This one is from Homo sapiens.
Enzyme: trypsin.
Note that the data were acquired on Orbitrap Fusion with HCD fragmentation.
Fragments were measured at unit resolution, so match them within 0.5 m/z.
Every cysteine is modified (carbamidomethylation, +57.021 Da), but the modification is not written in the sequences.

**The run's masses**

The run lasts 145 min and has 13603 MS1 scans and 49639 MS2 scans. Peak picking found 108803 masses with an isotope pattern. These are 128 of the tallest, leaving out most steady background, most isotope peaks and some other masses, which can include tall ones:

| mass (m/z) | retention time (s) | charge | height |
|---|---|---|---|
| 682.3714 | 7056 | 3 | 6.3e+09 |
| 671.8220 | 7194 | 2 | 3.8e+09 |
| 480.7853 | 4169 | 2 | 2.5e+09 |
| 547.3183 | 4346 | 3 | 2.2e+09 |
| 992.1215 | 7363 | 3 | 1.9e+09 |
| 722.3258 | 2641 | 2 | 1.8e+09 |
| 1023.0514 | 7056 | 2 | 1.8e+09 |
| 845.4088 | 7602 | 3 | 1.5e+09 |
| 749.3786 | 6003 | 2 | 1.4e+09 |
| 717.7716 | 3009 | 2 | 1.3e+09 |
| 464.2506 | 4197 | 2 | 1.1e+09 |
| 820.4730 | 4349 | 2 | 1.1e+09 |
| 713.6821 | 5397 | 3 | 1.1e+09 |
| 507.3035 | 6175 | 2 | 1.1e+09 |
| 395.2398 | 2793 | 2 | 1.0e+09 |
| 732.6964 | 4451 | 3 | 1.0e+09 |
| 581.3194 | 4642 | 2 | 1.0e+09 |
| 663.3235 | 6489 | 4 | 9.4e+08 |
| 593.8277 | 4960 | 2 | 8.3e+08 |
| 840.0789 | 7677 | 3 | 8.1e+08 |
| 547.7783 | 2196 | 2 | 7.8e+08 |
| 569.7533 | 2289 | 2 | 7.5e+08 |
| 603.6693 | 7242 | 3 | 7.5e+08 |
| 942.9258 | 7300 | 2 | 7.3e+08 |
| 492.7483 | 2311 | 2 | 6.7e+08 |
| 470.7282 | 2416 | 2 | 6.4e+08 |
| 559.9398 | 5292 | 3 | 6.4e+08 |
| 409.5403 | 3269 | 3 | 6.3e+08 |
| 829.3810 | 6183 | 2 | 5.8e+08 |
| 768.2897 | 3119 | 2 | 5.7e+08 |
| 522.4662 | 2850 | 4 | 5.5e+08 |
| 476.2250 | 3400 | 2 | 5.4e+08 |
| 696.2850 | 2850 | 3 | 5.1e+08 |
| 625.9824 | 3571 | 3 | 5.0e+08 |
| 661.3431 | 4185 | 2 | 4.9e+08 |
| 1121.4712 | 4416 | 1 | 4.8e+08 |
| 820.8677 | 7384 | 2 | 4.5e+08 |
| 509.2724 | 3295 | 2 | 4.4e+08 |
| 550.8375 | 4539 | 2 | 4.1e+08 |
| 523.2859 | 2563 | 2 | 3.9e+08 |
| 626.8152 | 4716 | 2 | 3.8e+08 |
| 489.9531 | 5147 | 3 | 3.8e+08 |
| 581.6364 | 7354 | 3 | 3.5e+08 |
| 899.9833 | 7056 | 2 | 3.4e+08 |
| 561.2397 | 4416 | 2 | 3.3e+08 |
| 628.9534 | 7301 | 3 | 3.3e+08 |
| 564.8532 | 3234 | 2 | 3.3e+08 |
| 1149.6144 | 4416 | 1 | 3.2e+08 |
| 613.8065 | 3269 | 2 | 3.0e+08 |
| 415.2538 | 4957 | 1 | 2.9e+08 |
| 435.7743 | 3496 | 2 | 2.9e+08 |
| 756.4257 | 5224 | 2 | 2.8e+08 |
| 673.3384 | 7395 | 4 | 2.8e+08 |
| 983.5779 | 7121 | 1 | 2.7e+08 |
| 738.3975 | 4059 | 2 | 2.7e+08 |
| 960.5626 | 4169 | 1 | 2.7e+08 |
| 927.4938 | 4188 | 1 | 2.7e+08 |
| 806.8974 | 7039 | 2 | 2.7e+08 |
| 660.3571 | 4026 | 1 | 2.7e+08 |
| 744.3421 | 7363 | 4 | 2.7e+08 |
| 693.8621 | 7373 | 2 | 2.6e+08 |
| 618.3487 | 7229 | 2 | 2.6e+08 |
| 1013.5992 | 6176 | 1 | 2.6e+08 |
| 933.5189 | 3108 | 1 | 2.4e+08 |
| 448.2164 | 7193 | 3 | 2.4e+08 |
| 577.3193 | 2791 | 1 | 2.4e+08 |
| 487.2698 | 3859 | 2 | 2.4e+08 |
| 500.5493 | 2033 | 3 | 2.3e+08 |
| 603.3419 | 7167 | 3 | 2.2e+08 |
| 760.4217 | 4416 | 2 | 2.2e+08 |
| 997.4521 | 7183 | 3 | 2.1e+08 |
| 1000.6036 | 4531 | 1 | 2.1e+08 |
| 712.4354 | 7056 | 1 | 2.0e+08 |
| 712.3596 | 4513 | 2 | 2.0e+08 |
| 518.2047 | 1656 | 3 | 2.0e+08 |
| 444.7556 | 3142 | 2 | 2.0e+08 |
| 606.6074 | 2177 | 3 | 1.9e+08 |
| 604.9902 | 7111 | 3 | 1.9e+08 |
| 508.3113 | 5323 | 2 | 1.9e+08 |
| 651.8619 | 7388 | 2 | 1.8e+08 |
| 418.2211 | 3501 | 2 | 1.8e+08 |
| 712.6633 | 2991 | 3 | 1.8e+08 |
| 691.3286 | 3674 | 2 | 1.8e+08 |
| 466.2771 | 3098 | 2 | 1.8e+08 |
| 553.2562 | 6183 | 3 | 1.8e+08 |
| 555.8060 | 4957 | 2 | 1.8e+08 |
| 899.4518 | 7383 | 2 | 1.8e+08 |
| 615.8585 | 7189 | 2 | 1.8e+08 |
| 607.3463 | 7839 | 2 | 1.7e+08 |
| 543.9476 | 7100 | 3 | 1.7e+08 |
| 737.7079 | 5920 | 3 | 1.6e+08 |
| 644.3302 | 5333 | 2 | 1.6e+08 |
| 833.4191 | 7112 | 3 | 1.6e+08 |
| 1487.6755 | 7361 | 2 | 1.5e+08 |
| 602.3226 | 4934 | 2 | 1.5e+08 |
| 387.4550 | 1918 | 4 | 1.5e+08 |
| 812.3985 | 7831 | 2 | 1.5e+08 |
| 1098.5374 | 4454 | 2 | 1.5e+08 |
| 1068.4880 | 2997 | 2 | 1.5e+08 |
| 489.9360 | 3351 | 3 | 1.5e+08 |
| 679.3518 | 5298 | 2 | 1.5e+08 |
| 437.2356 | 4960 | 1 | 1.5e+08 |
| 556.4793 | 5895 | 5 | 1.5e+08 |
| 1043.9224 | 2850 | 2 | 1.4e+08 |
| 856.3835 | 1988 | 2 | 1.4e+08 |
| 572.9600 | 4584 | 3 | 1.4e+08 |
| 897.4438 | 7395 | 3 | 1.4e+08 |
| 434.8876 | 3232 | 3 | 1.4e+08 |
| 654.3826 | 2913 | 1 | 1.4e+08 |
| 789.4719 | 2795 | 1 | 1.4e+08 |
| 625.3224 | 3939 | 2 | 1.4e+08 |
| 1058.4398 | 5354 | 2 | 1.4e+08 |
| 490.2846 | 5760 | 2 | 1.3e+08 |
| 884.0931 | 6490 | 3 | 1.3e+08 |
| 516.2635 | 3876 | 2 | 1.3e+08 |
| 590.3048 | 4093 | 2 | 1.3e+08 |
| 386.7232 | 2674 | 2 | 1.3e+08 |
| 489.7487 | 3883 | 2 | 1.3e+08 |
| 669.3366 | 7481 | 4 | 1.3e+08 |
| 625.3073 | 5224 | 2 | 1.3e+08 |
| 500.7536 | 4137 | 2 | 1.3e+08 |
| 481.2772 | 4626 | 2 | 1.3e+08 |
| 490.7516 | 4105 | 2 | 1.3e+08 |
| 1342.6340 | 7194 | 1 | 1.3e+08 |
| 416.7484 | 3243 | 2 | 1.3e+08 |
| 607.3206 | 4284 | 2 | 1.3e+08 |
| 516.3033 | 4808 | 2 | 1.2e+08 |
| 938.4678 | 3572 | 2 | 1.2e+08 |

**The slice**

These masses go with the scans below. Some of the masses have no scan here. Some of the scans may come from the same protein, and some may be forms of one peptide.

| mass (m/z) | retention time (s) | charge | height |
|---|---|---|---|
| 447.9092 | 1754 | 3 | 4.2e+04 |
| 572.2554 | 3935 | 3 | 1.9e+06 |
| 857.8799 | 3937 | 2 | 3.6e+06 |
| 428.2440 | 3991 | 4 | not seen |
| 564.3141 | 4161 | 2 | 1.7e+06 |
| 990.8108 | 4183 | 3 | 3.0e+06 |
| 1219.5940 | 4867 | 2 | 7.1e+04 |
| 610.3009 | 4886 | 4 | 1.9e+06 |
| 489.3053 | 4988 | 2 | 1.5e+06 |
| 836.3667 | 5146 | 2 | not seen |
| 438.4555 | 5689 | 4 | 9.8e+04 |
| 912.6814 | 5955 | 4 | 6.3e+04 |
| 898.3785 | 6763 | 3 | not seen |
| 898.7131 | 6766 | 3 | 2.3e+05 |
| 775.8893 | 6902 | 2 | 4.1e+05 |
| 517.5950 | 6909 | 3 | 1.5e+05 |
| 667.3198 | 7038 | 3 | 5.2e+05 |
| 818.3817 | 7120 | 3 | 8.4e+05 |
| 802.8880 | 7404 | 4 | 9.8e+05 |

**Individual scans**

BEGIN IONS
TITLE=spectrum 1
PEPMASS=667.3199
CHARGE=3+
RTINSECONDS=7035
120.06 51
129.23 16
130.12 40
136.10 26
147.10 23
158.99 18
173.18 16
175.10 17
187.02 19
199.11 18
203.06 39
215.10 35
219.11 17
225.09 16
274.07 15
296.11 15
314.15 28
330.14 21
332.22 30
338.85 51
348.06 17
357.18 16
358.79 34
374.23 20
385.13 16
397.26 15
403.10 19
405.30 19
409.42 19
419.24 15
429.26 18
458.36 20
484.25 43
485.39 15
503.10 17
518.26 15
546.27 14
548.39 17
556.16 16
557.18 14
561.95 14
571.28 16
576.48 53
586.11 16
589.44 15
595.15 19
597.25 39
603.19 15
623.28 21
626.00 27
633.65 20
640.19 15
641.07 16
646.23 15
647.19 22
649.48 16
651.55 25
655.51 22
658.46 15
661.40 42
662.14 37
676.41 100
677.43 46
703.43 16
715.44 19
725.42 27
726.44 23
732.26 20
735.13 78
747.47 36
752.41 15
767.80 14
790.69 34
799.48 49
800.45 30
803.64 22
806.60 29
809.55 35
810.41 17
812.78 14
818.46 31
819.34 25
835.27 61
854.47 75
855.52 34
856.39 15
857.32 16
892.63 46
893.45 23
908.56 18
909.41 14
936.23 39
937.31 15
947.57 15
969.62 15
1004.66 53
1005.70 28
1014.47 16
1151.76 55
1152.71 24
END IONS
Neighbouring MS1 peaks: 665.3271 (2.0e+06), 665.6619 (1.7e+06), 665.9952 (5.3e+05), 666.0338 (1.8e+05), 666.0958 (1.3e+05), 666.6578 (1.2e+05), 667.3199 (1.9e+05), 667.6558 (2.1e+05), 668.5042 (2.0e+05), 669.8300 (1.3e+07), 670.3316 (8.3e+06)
Labelled peaks: 175.10 (y1) | 219.11 (b2-18) | 274.07 (y2) | 332.22 (b3-18) | 484.25 (b8^2) | 597.25 (b10^2) | 662.14 (b11^2) | 735.13 (b12^2) | 747.47 (y13^2) | 752.41 (b6) | 799.48 (b13^2)
Candidates:
1) HVIRMDQSPEEM[+15.9949]QGAVR isolated at M+1: 65%

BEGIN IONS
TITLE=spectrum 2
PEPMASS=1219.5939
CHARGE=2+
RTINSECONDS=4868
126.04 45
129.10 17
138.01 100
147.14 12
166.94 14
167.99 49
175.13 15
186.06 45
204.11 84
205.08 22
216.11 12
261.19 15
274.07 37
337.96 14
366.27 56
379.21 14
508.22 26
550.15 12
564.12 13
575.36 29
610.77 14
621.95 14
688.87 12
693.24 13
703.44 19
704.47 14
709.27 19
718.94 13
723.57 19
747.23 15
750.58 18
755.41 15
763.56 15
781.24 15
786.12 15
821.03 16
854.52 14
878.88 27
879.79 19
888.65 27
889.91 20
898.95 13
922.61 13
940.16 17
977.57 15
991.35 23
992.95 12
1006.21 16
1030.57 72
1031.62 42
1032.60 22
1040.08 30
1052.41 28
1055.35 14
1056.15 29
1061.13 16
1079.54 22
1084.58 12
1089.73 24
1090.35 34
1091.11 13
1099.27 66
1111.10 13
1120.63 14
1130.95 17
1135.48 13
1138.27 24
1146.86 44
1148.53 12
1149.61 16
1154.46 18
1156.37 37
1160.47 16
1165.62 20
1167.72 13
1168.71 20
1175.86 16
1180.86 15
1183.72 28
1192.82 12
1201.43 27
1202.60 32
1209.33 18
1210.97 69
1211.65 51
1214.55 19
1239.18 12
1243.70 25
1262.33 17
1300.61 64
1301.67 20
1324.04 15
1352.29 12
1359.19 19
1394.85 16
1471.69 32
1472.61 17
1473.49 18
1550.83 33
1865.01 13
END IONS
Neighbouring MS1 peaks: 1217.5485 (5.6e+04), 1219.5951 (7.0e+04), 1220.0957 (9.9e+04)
Labelled peaks: 129.10 (y1-18) | 147.14 (y1) | 261.19 (y2) | 379.21 (b3) | 508.22 (b4) | 575.36 (y5) | 750.58 (b6) | 888.65 (y8) | 922.61 (a8) | 1030.57 (y18^2) | 1079.54 (b9) | 1099.27 (y19^2) | 1146.86 (b20^2) | 1210.97 (p-18^2) | 1550.83 (b13)
Candidates:
1) LQHELEEAEERADIAESQVNK: 50%
2) IQHELEEAEERADIAESQVNK: 50%
I/L variants: identical fragment masses.

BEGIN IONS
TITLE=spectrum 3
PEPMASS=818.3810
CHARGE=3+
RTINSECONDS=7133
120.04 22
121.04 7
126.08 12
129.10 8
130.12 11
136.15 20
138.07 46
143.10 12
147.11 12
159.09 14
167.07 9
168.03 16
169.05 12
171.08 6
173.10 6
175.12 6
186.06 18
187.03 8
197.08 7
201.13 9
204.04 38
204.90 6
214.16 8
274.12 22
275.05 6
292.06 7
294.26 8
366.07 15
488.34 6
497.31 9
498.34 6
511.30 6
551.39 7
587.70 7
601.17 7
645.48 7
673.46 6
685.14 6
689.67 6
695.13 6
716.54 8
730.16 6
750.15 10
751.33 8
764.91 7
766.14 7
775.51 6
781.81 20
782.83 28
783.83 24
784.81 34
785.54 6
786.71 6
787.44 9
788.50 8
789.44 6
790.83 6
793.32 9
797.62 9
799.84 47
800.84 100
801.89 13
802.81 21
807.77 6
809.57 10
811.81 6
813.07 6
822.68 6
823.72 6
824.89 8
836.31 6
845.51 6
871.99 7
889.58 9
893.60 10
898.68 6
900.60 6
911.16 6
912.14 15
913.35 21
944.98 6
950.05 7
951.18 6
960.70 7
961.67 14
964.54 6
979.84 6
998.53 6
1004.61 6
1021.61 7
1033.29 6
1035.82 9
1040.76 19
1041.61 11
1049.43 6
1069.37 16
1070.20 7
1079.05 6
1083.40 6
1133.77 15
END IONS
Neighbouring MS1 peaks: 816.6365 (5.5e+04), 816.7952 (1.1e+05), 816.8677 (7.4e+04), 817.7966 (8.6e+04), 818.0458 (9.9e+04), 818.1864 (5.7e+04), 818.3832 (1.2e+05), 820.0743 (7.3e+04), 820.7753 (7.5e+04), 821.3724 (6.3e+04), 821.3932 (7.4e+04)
Labelled peaks: no ion series assigned
Candidates: no reliable match

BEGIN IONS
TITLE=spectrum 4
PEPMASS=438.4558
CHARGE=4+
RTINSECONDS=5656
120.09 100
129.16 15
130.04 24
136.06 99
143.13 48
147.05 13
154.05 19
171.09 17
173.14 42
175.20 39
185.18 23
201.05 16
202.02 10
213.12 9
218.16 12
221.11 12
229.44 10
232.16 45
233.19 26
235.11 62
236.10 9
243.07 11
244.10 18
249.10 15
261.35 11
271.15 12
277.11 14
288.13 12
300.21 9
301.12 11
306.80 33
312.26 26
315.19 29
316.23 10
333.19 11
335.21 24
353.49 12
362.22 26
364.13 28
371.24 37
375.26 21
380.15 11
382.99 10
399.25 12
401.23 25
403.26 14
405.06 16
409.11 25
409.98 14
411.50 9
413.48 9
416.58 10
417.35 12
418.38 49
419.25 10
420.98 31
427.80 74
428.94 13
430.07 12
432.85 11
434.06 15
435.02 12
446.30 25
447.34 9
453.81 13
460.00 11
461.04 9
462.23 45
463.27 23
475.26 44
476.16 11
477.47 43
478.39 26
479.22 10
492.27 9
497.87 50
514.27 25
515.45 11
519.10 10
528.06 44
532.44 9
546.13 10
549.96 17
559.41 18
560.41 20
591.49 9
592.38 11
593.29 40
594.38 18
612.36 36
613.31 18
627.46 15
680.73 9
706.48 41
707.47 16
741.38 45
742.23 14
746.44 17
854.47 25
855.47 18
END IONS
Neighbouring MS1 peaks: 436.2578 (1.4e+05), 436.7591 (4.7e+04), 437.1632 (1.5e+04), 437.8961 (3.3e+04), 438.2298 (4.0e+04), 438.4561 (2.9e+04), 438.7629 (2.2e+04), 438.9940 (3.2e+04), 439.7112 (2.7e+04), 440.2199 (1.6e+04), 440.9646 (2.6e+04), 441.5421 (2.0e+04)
Labelled peaks: 120.09 (immonium F) | 136.06 (immonium Y) | 175.20 (y1) | 235.11 (b2) | 306.80 (y4^2) | 312.26 (y2) | 364.13 (b3) | 371.24 (y5^2) | 427.80 (y6^2) | 475.26 (y3) | 476.16 (y3 M+1) | 477.47 (y7^2) | 528.06 (y8^2) | 612.36 (y4) | 613.31 (y4 M+1) | 741.38 (y5) | 742.23 (y5 M+1) | 854.47 (y6)
Candidates:
1) SM[+15.9949]EWFTVIEHYHR: 99%

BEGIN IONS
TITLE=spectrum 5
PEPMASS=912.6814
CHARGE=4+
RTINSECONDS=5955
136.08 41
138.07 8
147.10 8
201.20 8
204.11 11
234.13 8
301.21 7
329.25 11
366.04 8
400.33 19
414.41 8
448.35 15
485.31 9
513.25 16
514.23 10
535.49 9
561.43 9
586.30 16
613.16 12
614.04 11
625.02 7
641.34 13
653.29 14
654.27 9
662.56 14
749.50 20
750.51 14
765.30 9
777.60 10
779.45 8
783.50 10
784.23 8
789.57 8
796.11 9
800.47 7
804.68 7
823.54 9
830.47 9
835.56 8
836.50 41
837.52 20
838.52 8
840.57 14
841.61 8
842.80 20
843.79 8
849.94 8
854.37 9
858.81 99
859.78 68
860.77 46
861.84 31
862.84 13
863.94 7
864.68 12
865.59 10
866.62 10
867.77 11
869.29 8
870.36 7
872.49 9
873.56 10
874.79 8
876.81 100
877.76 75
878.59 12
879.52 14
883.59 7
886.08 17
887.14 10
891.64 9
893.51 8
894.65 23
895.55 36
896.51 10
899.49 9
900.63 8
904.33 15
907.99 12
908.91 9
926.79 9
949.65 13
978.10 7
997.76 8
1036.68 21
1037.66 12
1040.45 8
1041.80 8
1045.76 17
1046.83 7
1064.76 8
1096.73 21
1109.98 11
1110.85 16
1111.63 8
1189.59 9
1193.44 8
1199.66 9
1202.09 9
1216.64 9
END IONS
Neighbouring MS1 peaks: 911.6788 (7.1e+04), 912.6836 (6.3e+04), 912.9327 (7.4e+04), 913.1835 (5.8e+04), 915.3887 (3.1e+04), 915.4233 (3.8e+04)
Labelled peaks: 301.21 (a4) | 329.25 (b4) | 448.35 (y4) | 561.43 (y5) | 586.30 (b7-18) | 662.56 (y6) | 749.50 (y7) | 895.55 (b10) | 896.51 (b10 M+1) | 1193.44 (b24^2)
Candidates:
1) N[+0.9840]GVGTSSSM[+15.9949]GSGVSDDVFSSSRHESVSKISTISSVR: 55%

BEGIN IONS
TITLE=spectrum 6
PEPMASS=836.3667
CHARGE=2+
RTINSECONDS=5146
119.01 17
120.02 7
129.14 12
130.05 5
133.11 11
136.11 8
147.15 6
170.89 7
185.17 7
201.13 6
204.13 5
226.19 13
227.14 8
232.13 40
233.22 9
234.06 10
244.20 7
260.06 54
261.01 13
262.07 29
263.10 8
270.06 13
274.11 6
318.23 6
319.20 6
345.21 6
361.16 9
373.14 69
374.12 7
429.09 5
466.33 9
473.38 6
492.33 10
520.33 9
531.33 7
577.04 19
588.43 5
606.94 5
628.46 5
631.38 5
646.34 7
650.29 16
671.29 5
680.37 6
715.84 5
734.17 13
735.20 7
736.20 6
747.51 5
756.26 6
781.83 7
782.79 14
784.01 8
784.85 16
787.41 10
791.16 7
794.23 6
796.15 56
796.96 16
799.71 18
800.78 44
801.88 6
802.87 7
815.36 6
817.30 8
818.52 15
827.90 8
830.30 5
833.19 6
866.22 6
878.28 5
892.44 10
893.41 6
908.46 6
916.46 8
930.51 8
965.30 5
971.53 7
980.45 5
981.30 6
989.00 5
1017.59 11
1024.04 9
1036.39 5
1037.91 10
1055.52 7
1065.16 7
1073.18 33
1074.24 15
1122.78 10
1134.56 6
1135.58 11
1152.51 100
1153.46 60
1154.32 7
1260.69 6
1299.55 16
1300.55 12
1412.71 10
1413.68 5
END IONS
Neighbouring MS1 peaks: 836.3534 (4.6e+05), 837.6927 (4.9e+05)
Labelled peaks: 129.14 (y1-18) | 133.11 (a1) | 136.11 (immonium Y) | 147.15 (y1) | 232.13 (a2) | 260.06 (b2) | 318.23 (y3) | 345.21 (a3) | 373.14 (b3) | 374.12 (b3 M+1) | 492.33 (a4) | 520.33 (b4) | 577.04 (y11^2) | 650.29 (y12^2) | 817.30 (y8-18) | 892.44 (y9) | 893.41 (y9 M+1) | 1036.39 (b9-18) | 1055.52 (y10) | 1152.51 (y11) | 1153.46 (y11 M+1) | 1299.55 (y12) | 1300.55 (y12 M+1) | 1412.71 (y13) | 1413.68 (y13 M+1)
Candidates:
1) CVLFPYGGCQGN[+0.9840]GNK: 60%
2) CVLFPYGGCQGNGN[+0.9840]K: 30%
3) CVLFPYGGCQ[+0.9840]GNGNK: 5%
The doubt is over which residue is modified.

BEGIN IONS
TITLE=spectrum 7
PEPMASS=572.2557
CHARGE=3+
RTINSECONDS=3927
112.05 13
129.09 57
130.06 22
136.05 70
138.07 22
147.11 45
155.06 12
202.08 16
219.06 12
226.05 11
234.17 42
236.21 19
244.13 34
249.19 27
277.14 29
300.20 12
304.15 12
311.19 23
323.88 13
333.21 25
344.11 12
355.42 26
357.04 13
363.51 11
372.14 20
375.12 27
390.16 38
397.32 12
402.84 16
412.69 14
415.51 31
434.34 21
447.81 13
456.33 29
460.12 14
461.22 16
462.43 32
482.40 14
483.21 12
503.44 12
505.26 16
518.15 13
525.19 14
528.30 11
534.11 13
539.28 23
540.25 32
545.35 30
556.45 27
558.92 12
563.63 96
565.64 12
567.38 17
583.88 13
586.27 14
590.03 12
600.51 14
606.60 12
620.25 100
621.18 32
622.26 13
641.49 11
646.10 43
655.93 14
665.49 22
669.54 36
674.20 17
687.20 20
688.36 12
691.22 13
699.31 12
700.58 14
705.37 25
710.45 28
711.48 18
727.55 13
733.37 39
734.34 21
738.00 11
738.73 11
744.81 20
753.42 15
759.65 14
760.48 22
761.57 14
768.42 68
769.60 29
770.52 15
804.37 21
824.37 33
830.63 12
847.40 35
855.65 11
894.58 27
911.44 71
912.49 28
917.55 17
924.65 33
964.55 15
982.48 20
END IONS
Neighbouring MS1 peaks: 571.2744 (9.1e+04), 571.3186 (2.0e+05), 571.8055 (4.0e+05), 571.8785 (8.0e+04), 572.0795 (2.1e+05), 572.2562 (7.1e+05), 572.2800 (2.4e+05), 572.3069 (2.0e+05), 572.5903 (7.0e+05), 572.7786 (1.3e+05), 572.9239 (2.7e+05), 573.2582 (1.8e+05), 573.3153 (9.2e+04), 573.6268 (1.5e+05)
Labelled peaks: 129.09 (y1-18) | 147.11 (y1) | 234.17 (y2) | 277.14 (b2) | 333.21 (y3) | 372.14 (b3-18) | 390.16 (b3) | 402.84 (b7^2) | 412.69 (y7^2) | 434.34 (y4) | 456.33 (y8^2) | 503.44 (b9^2) | 505.26 (b4) | 545.35 (y5-18) | 620.25 (b5) | 621.18 (b5 M+1) | 641.49 (b11^2) | 705.37 (a6) | 710.45 (y6) | 733.37 (b6) | 734.34 (b6 M+1) | 804.37 (b7) | 824.37 (y7) | 911.44 (y8) | 912.49 (y8 M+1) | 982.48 (y9)
Candidates:
1) M[+15.9949]EIDDLASNM[+15.9949]ETVSK: 99%

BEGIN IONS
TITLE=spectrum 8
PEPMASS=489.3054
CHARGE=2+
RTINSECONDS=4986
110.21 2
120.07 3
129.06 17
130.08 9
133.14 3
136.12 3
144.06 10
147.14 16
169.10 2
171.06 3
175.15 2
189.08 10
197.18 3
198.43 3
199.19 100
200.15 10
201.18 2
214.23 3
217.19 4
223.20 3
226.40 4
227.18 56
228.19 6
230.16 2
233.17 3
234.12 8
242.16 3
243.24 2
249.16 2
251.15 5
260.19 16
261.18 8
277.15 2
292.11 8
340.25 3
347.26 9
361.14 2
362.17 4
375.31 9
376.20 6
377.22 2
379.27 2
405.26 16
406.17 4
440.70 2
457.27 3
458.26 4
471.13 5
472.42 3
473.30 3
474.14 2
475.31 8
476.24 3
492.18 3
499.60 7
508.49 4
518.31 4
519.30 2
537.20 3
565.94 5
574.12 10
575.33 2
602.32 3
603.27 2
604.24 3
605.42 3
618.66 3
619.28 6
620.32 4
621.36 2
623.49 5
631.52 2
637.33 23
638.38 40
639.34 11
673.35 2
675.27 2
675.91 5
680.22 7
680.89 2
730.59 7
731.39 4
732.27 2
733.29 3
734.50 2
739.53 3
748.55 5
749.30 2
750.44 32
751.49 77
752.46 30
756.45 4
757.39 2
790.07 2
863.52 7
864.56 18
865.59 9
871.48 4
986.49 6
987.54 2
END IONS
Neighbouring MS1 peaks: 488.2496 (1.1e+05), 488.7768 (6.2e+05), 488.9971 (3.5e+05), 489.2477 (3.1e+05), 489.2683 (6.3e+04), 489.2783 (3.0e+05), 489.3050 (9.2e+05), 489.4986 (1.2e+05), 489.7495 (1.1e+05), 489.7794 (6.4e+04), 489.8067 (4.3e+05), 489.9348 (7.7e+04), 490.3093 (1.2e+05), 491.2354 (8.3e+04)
Labelled peaks: 120.07 (immonium F) | 129.06 (y1-18) | 147.14 (y1) | 199.19 (a2) | 227.18 (b2) | 340.25 (b3) | 602.32 (b5) | 638.38 (y5) | 639.34 (y5 M+1) | 730.59 (b6) | 751.49 (y6) | 752.46 (y6 M+1) | 864.56 (y7) | 865.59 (y7 M+1)
Candidates:
1) ILLDFKTK: 98%

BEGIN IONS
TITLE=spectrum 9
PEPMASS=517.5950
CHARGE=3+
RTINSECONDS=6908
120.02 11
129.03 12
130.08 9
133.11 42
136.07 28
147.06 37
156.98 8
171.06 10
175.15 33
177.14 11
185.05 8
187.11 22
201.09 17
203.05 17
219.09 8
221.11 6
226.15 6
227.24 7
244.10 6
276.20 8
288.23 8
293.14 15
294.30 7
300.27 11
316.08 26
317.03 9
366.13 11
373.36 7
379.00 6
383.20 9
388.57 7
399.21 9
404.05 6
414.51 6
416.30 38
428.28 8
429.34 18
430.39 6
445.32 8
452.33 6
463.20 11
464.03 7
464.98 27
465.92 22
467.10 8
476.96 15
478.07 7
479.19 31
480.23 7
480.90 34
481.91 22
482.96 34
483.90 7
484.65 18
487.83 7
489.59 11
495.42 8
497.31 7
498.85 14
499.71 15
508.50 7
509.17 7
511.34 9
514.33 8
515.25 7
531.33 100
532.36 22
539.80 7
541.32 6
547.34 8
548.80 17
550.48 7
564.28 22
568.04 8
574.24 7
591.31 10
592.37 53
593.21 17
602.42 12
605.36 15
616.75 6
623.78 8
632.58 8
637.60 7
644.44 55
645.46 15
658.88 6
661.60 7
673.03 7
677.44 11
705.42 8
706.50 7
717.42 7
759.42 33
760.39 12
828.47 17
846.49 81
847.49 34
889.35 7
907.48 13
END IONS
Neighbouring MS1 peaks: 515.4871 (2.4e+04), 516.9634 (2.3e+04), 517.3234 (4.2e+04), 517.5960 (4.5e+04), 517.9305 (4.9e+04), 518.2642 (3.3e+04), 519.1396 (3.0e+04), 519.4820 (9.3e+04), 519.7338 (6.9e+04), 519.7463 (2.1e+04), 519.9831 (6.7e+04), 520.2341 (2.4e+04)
Labelled peaks: 136.07 (immonium Y) | 171.06 (b2) | 175.15 (y1) | 288.23 (y2) | 300.27 (b3) | 416.30 (y3) | 429.34 (b4) | 430.39 (b4 M+1) | 514.33 (y4-17) | 531.33 (y4) | 532.36 (y4 M+1) | 564.28 (a5) | 574.24 (b5-18) | 592.37 (b5) | 593.21 (b5 M+1) | 644.44 (y5) | 645.46 (y5 M+1) | 705.42 (b6) | 759.42 (y6) | 760.39 (y6 M+1) | 846.49 (y7) | 847.49 (y7 M+1) | 907.48 (b8)
Candidates:
1) IGEEYISDLDQLR: 99%

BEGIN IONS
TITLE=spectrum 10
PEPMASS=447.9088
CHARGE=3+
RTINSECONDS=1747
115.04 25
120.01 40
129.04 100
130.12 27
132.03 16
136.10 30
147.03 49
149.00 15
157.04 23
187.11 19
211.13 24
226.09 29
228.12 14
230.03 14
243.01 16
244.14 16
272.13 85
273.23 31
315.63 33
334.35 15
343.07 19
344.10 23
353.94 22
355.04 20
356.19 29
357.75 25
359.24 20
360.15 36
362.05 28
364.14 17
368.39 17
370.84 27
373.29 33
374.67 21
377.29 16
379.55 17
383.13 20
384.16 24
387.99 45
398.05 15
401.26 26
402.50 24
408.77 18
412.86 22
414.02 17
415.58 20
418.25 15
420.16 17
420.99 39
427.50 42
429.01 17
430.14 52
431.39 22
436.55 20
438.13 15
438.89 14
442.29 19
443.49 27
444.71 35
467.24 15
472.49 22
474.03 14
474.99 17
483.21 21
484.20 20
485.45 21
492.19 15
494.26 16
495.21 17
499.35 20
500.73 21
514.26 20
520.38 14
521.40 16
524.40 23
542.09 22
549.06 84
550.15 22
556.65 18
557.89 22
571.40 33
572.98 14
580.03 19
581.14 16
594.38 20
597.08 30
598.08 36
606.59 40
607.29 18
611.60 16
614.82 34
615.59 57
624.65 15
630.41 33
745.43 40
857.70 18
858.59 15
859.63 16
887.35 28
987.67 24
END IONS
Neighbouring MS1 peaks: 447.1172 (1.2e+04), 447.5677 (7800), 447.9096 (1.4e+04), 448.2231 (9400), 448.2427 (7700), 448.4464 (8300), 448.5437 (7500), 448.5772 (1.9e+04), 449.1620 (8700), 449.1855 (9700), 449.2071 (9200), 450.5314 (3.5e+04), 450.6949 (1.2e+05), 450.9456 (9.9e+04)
Labelled peaks: 211.13 (b2-17 or y5^3) | 228.12 (b2) | 272.13 (y2) | 315.63 (y5^2) | 356.19 (b3) | 373.29 (y6^2) | 384.16 (y3-17) | 401.26 (y3) | 430.14 (y7^2) | 467.24 (b4-17) | 557.89 (y9^2) | 614.82 (y10^2) | 630.41 (y5) | 745.43 (y6)
Candidates:
1) INQQLDTKQ[+0.9840]PR: 98%

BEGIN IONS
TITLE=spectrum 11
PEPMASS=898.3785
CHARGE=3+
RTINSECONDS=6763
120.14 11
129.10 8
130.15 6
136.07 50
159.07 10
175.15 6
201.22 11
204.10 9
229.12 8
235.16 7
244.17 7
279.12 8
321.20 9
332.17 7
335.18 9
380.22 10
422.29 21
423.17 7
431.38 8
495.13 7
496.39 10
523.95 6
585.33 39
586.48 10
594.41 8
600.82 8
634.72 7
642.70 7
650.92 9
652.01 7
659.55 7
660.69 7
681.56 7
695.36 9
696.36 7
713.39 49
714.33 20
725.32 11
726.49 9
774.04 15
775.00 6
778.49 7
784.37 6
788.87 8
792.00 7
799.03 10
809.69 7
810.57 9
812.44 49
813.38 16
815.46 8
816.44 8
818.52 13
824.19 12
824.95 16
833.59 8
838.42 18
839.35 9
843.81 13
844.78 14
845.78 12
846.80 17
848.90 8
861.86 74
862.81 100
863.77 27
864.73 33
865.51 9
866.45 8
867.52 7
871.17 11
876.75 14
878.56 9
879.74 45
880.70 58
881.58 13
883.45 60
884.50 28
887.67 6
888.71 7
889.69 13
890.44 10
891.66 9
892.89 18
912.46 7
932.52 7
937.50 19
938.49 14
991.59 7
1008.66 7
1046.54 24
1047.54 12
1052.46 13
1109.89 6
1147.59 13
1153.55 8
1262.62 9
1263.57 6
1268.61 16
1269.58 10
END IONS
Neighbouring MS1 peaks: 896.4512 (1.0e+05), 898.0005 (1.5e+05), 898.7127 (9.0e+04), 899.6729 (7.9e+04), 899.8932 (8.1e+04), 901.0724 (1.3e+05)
Labelled peaks: 136.07 (immonium Y) | 159.07 (immonium W) | 175.15 (y1) | 335.18 (y2) | 422.29 (y3) | 423.17 (y3 M+1) | 523.95 (y8^2) | 585.33 (y4) | 586.48 (y4 M+1) | 695.36 (y5-18) | 713.39 (y5) | 714.33 (y5 M+1) | 725.32 (b6) | 774.04 (b13^2) | 812.44 (y6) | 813.38 (y6 M+1) | 815.46 (b14-18^2) | 838.42 (b7) | 839.35 (b7 M+1) | 879.74 (y21^3) | 883.45 (y7) | 884.50 (y7 M+1) | 932.52 (b16-18^2) | 937.50 (b8) | 938.49 (b8 M+1) | 1046.54 (y8) | 1047.54 (y8 M+1) | 1052.46 (b9) | 1147.59 (y9) | 1153.55 (b10) | 1262.62 (y10) | 1263.57 (y10 M+1) | 1268.61 (b11) | 1269.58 (b11 M+1)
Candidates:
1) GNDDHWIVDTDYDTYAVQYSCR: 99%

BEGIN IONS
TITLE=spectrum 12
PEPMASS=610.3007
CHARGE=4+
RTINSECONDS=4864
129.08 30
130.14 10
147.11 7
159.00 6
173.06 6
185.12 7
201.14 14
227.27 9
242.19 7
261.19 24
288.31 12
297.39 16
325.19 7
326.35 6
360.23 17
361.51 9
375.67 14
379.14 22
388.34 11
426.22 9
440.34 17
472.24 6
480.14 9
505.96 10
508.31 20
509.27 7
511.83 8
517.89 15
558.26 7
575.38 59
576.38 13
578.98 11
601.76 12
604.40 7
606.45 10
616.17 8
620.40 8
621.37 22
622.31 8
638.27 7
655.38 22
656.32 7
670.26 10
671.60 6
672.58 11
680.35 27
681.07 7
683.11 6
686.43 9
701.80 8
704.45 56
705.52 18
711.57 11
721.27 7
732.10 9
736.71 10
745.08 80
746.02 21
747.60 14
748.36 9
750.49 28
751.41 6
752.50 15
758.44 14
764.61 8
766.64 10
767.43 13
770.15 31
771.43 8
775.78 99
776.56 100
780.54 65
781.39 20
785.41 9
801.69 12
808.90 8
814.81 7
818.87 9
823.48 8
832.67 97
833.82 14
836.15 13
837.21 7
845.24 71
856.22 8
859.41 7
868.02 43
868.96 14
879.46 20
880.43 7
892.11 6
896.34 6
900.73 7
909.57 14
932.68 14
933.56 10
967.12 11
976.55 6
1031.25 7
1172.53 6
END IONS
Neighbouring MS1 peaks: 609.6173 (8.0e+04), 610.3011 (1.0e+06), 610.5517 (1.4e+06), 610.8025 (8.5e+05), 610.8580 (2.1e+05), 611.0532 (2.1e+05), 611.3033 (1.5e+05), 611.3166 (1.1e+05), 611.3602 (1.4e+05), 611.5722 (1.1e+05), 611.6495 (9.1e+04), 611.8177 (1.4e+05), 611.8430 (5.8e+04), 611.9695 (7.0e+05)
Labelled peaks: 129.08 (y1-18) | 147.11 (y1) | 242.19 (b2) | 261.19 (y2) | 288.31 (y5^2) | 360.23 (y3) | 388.34 (y7^2) | 440.34 (b7^2) | 508.31 (b4) | 509.27 (b4 M+1) | 575.38 (y5) | 576.38 (y5 M+1) | 604.40 (b5-17) | 621.37 (b5) | 622.31 (b5 M+1) | 680.35 (y12^2) | 683.11 (b11^2) | 686.43 (y6-18) | 704.45 (y6) | 705.52 (y6 M+1) | 745.08 (y13^2) | 750.49 (b6) | 751.41 (b6 M+1) | 758.44 (y7-17) | 775.78 (b13^2 or y20^3) | 780.54 (y14^2) | 823.48 (b14-18^2) | 832.67 (b14^2) | 845.24 (y15^2) | 868.02 (b15^2) | 879.46 (b7) | 880.43 (b7 M+1) | 909.57 (y16^2) | 932.68 (b16^2) | 967.12 (b17-18^2)
Candidates:
1) LQHELEEAEERADIAESQVNK: 50%
2) IQHELEEAEERADIAESQVNK: 50%
I/L variants: identical fragment masses.

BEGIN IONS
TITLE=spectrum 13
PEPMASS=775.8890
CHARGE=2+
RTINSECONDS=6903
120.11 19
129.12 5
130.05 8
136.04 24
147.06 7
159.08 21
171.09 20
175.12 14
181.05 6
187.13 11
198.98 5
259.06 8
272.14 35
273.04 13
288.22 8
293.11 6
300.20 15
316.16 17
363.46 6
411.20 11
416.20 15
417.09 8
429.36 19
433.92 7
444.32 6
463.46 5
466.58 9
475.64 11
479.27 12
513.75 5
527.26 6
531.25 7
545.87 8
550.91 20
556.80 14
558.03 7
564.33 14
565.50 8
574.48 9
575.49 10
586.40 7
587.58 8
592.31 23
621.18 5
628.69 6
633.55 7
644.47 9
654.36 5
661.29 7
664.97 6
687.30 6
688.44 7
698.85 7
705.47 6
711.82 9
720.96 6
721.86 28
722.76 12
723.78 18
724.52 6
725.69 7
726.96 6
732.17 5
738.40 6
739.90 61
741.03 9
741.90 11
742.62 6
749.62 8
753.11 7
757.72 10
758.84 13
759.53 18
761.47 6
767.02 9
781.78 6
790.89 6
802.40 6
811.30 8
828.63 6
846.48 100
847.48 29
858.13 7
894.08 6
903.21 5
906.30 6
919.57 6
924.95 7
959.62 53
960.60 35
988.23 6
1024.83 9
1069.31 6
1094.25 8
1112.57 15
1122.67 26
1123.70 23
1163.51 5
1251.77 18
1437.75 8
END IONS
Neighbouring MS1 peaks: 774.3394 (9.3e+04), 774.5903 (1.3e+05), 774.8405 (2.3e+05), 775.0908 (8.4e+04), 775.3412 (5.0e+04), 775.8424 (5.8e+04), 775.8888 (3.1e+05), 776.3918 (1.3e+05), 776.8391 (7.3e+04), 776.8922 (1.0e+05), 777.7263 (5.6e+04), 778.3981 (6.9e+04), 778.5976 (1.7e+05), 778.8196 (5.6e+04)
Same neutral mass as scan 9, in a different charge state and at about the same time. Recurring here: that scan's b6, y1, y2, y3, y4, y5, y6 and y7.
Labelled peaks: 136.04 (immonium Y) | 171.09 (b2) | 175.12 (y1) | 272.14 (a3) | 288.22 (y2) | 300.20 (b3) | 411.20 (b4-18) | 416.20 (y3) | 429.36 (b4) | 531.25 (y4) | 564.33 (a5) | 574.48 (b5-18) | 592.31 (b5) | 644.47 (y5) | 687.30 (b6-18) | 705.47 (b6) | 759.53 (y6) | 767.02 (p-18^2) | 846.48 (y7) | 847.48 (y7 M+1) | 959.62 (y8) | 960.60 (y8 M+1) | 1122.67 (y9) | 1123.70 (y9 M+1) | 1251.77 (y10) | 1437.75 (y12)
Candidates:
1) IGEEYISDLDQLR: 99%

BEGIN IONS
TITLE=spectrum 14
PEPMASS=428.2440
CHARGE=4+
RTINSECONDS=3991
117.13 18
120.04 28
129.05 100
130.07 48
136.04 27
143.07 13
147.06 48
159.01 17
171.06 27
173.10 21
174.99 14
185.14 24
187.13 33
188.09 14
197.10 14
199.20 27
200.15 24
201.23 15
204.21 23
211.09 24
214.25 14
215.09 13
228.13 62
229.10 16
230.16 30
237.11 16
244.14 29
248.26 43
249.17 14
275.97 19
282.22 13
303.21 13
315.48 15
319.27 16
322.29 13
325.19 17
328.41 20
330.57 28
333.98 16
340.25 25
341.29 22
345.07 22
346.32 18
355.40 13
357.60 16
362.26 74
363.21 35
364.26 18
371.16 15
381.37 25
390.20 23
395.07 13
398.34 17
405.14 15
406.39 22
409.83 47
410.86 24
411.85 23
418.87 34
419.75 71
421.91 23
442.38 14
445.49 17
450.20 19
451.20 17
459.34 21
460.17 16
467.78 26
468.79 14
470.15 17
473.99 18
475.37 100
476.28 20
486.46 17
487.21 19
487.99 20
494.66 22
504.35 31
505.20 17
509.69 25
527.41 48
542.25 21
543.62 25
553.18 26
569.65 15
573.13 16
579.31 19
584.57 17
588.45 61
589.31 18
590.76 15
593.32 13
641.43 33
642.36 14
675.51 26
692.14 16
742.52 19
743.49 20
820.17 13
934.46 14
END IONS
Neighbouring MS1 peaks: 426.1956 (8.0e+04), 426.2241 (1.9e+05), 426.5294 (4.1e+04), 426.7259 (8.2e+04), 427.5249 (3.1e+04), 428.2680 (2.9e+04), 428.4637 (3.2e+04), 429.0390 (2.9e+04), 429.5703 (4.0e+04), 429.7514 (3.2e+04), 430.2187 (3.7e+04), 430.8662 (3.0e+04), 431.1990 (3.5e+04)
Labelled peaks: 147.06 (y1) | 228.13 (b2) | 248.26 (y2) | 362.26 (y3) | 419.75 (y11^3) | 467.78 (b8^2) | 475.37 (y4) | 476.28 (y4 M+1) | 588.45 (y5) | 589.31 (y5 M+1) | 675.51 (y6)
Candidates:
1) VQLLHTQNTSLINTK: 99%

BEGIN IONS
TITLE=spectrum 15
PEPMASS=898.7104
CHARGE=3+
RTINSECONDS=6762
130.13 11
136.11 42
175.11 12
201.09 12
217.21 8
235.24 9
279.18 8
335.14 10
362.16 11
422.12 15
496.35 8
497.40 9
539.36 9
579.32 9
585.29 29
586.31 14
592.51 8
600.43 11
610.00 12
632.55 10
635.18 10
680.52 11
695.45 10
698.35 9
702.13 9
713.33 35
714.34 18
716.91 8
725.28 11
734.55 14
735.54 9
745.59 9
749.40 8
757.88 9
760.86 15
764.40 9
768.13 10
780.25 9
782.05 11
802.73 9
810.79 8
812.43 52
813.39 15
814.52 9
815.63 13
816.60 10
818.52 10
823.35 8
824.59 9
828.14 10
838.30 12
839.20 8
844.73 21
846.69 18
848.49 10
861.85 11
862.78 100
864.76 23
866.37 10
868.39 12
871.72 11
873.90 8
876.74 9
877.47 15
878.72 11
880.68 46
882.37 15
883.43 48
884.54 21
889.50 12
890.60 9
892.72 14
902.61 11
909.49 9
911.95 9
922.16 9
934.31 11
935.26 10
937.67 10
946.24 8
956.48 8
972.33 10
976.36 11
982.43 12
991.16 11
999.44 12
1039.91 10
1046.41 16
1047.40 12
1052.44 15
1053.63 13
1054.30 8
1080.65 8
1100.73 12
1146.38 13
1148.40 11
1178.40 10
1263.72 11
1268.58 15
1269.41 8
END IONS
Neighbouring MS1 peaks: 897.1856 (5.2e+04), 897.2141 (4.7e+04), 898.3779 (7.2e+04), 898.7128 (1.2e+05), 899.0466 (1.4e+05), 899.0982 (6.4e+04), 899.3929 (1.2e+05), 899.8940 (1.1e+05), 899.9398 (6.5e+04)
Labelled peaks: 136.11 (immonium Y) | 175.11 (y1) | 335.14 (y2) | 422.12 (y3) | 585.29 (y4) | 586.31 (y4 M+1) | 713.33 (y5) | 714.34 (y5 M+1) | 725.28 (b6) | 812.43 (y6) | 813.39 (y6 M+1) | 824.59 (b14^2) | 838.30 (b7) | 839.20 (b7 M+1) | 866.37 (y7-17) | 883.43 (y7) | 884.54 (y7 M+1) | 892.72 (p-18^3) | 909.49 (a8) | 991.16 (b17^2) | 1046.41 (y8) | 1047.40 (y8 M+1) | 1052.44 (b9) | 1268.58 (b11) | 1269.41 (b11 M+1)
Candidates:
1) GNDDHWIVDTDYDTYAVQYSCR isolated at M+1: 85%

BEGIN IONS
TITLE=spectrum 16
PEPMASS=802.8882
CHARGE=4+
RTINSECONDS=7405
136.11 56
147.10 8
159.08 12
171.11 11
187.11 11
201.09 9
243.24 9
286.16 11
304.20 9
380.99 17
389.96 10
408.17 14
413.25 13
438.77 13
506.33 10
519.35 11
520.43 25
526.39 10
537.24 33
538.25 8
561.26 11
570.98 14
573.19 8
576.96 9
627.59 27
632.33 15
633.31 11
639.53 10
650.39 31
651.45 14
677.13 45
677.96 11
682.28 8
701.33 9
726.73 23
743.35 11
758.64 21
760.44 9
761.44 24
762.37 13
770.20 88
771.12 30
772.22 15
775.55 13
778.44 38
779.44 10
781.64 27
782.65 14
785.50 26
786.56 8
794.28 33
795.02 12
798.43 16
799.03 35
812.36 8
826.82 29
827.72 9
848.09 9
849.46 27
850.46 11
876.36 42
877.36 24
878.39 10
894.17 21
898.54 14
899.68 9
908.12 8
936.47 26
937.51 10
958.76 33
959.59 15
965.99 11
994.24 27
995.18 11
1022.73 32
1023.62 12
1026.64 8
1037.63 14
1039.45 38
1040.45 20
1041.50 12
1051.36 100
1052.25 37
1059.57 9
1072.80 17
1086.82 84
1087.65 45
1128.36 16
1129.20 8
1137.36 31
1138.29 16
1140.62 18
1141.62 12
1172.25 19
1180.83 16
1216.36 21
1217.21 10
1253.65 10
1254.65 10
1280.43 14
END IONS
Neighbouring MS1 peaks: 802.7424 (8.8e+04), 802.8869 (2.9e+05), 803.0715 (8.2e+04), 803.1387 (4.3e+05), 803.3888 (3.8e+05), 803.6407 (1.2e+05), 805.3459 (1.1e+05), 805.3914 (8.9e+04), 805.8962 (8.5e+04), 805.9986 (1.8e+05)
Labelled peaks: 147.10 (y1) | 408.17 (y3) | 519.35 (y9^2 or y4-18) | 537.24 (y4) | 538.25 (y4 M+1) | 632.33 (y5-18) | 650.39 (y5) | 651.45 (y5 M+1) | 682.28 (b18^3) | 760.44 (y6-18 or y21^3) | 778.44 (y6) | 779.44 (y6 M+1) | 849.46 (y7) | 850.46 (y7 M+1) | 894.17 (b15^2) | 936.47 (y8) | 937.51 (y8 M+1) | 958.76 (b16^2) | 994.24 (b17^2) | 1022.73 (b18^2) | 1037.63 (y9) | 1051.36 (b19^2) | 1059.57 (b9) | 1086.82 (b20^2) | 1137.36 (b21^2) | 1180.83 (b22^2) | 1216.36 (b23^2) | 1280.43 (b24^2)
Candidates:
1) SDLSRELEEISERLEEAGGATSAQIEM[+15.9949]NK: 99%

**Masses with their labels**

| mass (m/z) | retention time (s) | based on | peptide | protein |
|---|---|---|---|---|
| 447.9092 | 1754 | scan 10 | INQQLDTKQ[+0.9840]PR | MYH1 (or a close relative) |
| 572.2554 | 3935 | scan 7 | M[+15.9949]EIDDLASNM[+15.9949]ETVSK | MYH1 |
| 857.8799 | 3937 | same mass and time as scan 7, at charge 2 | M[+15.9949]EIDDLASNM[+15.9949]ETVSK | MYH1 |
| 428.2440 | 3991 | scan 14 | VQLLHTQNTSLINTK | MYH1 (or a close relative) |
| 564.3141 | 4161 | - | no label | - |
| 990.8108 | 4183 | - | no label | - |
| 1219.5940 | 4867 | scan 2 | LQHELEEAEERADIAESQVNK (I or L uncertain) | MYH1 (or a close relative) |
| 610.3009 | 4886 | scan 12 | LQHELEEAEERADIAESQVNK (I or L uncertain) | MYH1 (or a close relative) |
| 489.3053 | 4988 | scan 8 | ILLDFKTK | SERPIND1 |
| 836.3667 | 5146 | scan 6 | CVLFPYGGCQGN[+0.9840]GNK (site uncertain) | AMBP |
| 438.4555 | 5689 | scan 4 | SM[+15.9949]EWFTVIEHYHR | MYBPC1 |
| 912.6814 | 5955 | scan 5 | N[+0.9840]GVGTSSSM[+15.9949]GSGVSDDVFSSSRHESVSKISTISSVR (uncertain) | DSP, if the peptide is right |
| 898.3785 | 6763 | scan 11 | GNDDHWIVDTDYDTYAVQYSCR | RBP4 |
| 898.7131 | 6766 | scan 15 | GNDDHWIVDTDYDTYAVQYSCR isolated at M+1 | RBP4 |
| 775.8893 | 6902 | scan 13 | IGEEYISDLDQLR | PYGM of Oryctolagus cuniculus, a contaminant |
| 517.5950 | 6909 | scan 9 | IGEEYISDLDQLR | PYGM of Oryctolagus cuniculus, a contaminant |
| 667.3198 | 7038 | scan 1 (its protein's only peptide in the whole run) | HVIRMDQSPEEM[+15.9949]QGAVR isolated at M+1 (uncertain) | FRMPD1, if the peptide is right (rests on one peptide) |
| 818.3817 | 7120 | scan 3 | no label | - |
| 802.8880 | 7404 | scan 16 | SDLSRELEEISERLEEAGGATSAQIEM[+15.9949]NK | MYH1 (or a close relative) |

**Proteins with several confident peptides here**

- Scans 2, 7, 10, 12, 14 and 16: 5 peptides of Myosin-1 (MYH1, P12882). These scans cover residues 446-456, 1141-1169, 1230-1244, 1717-1731 and 1903-1923 of its 1939 residues. 4 of the peptides could also come from a close relative.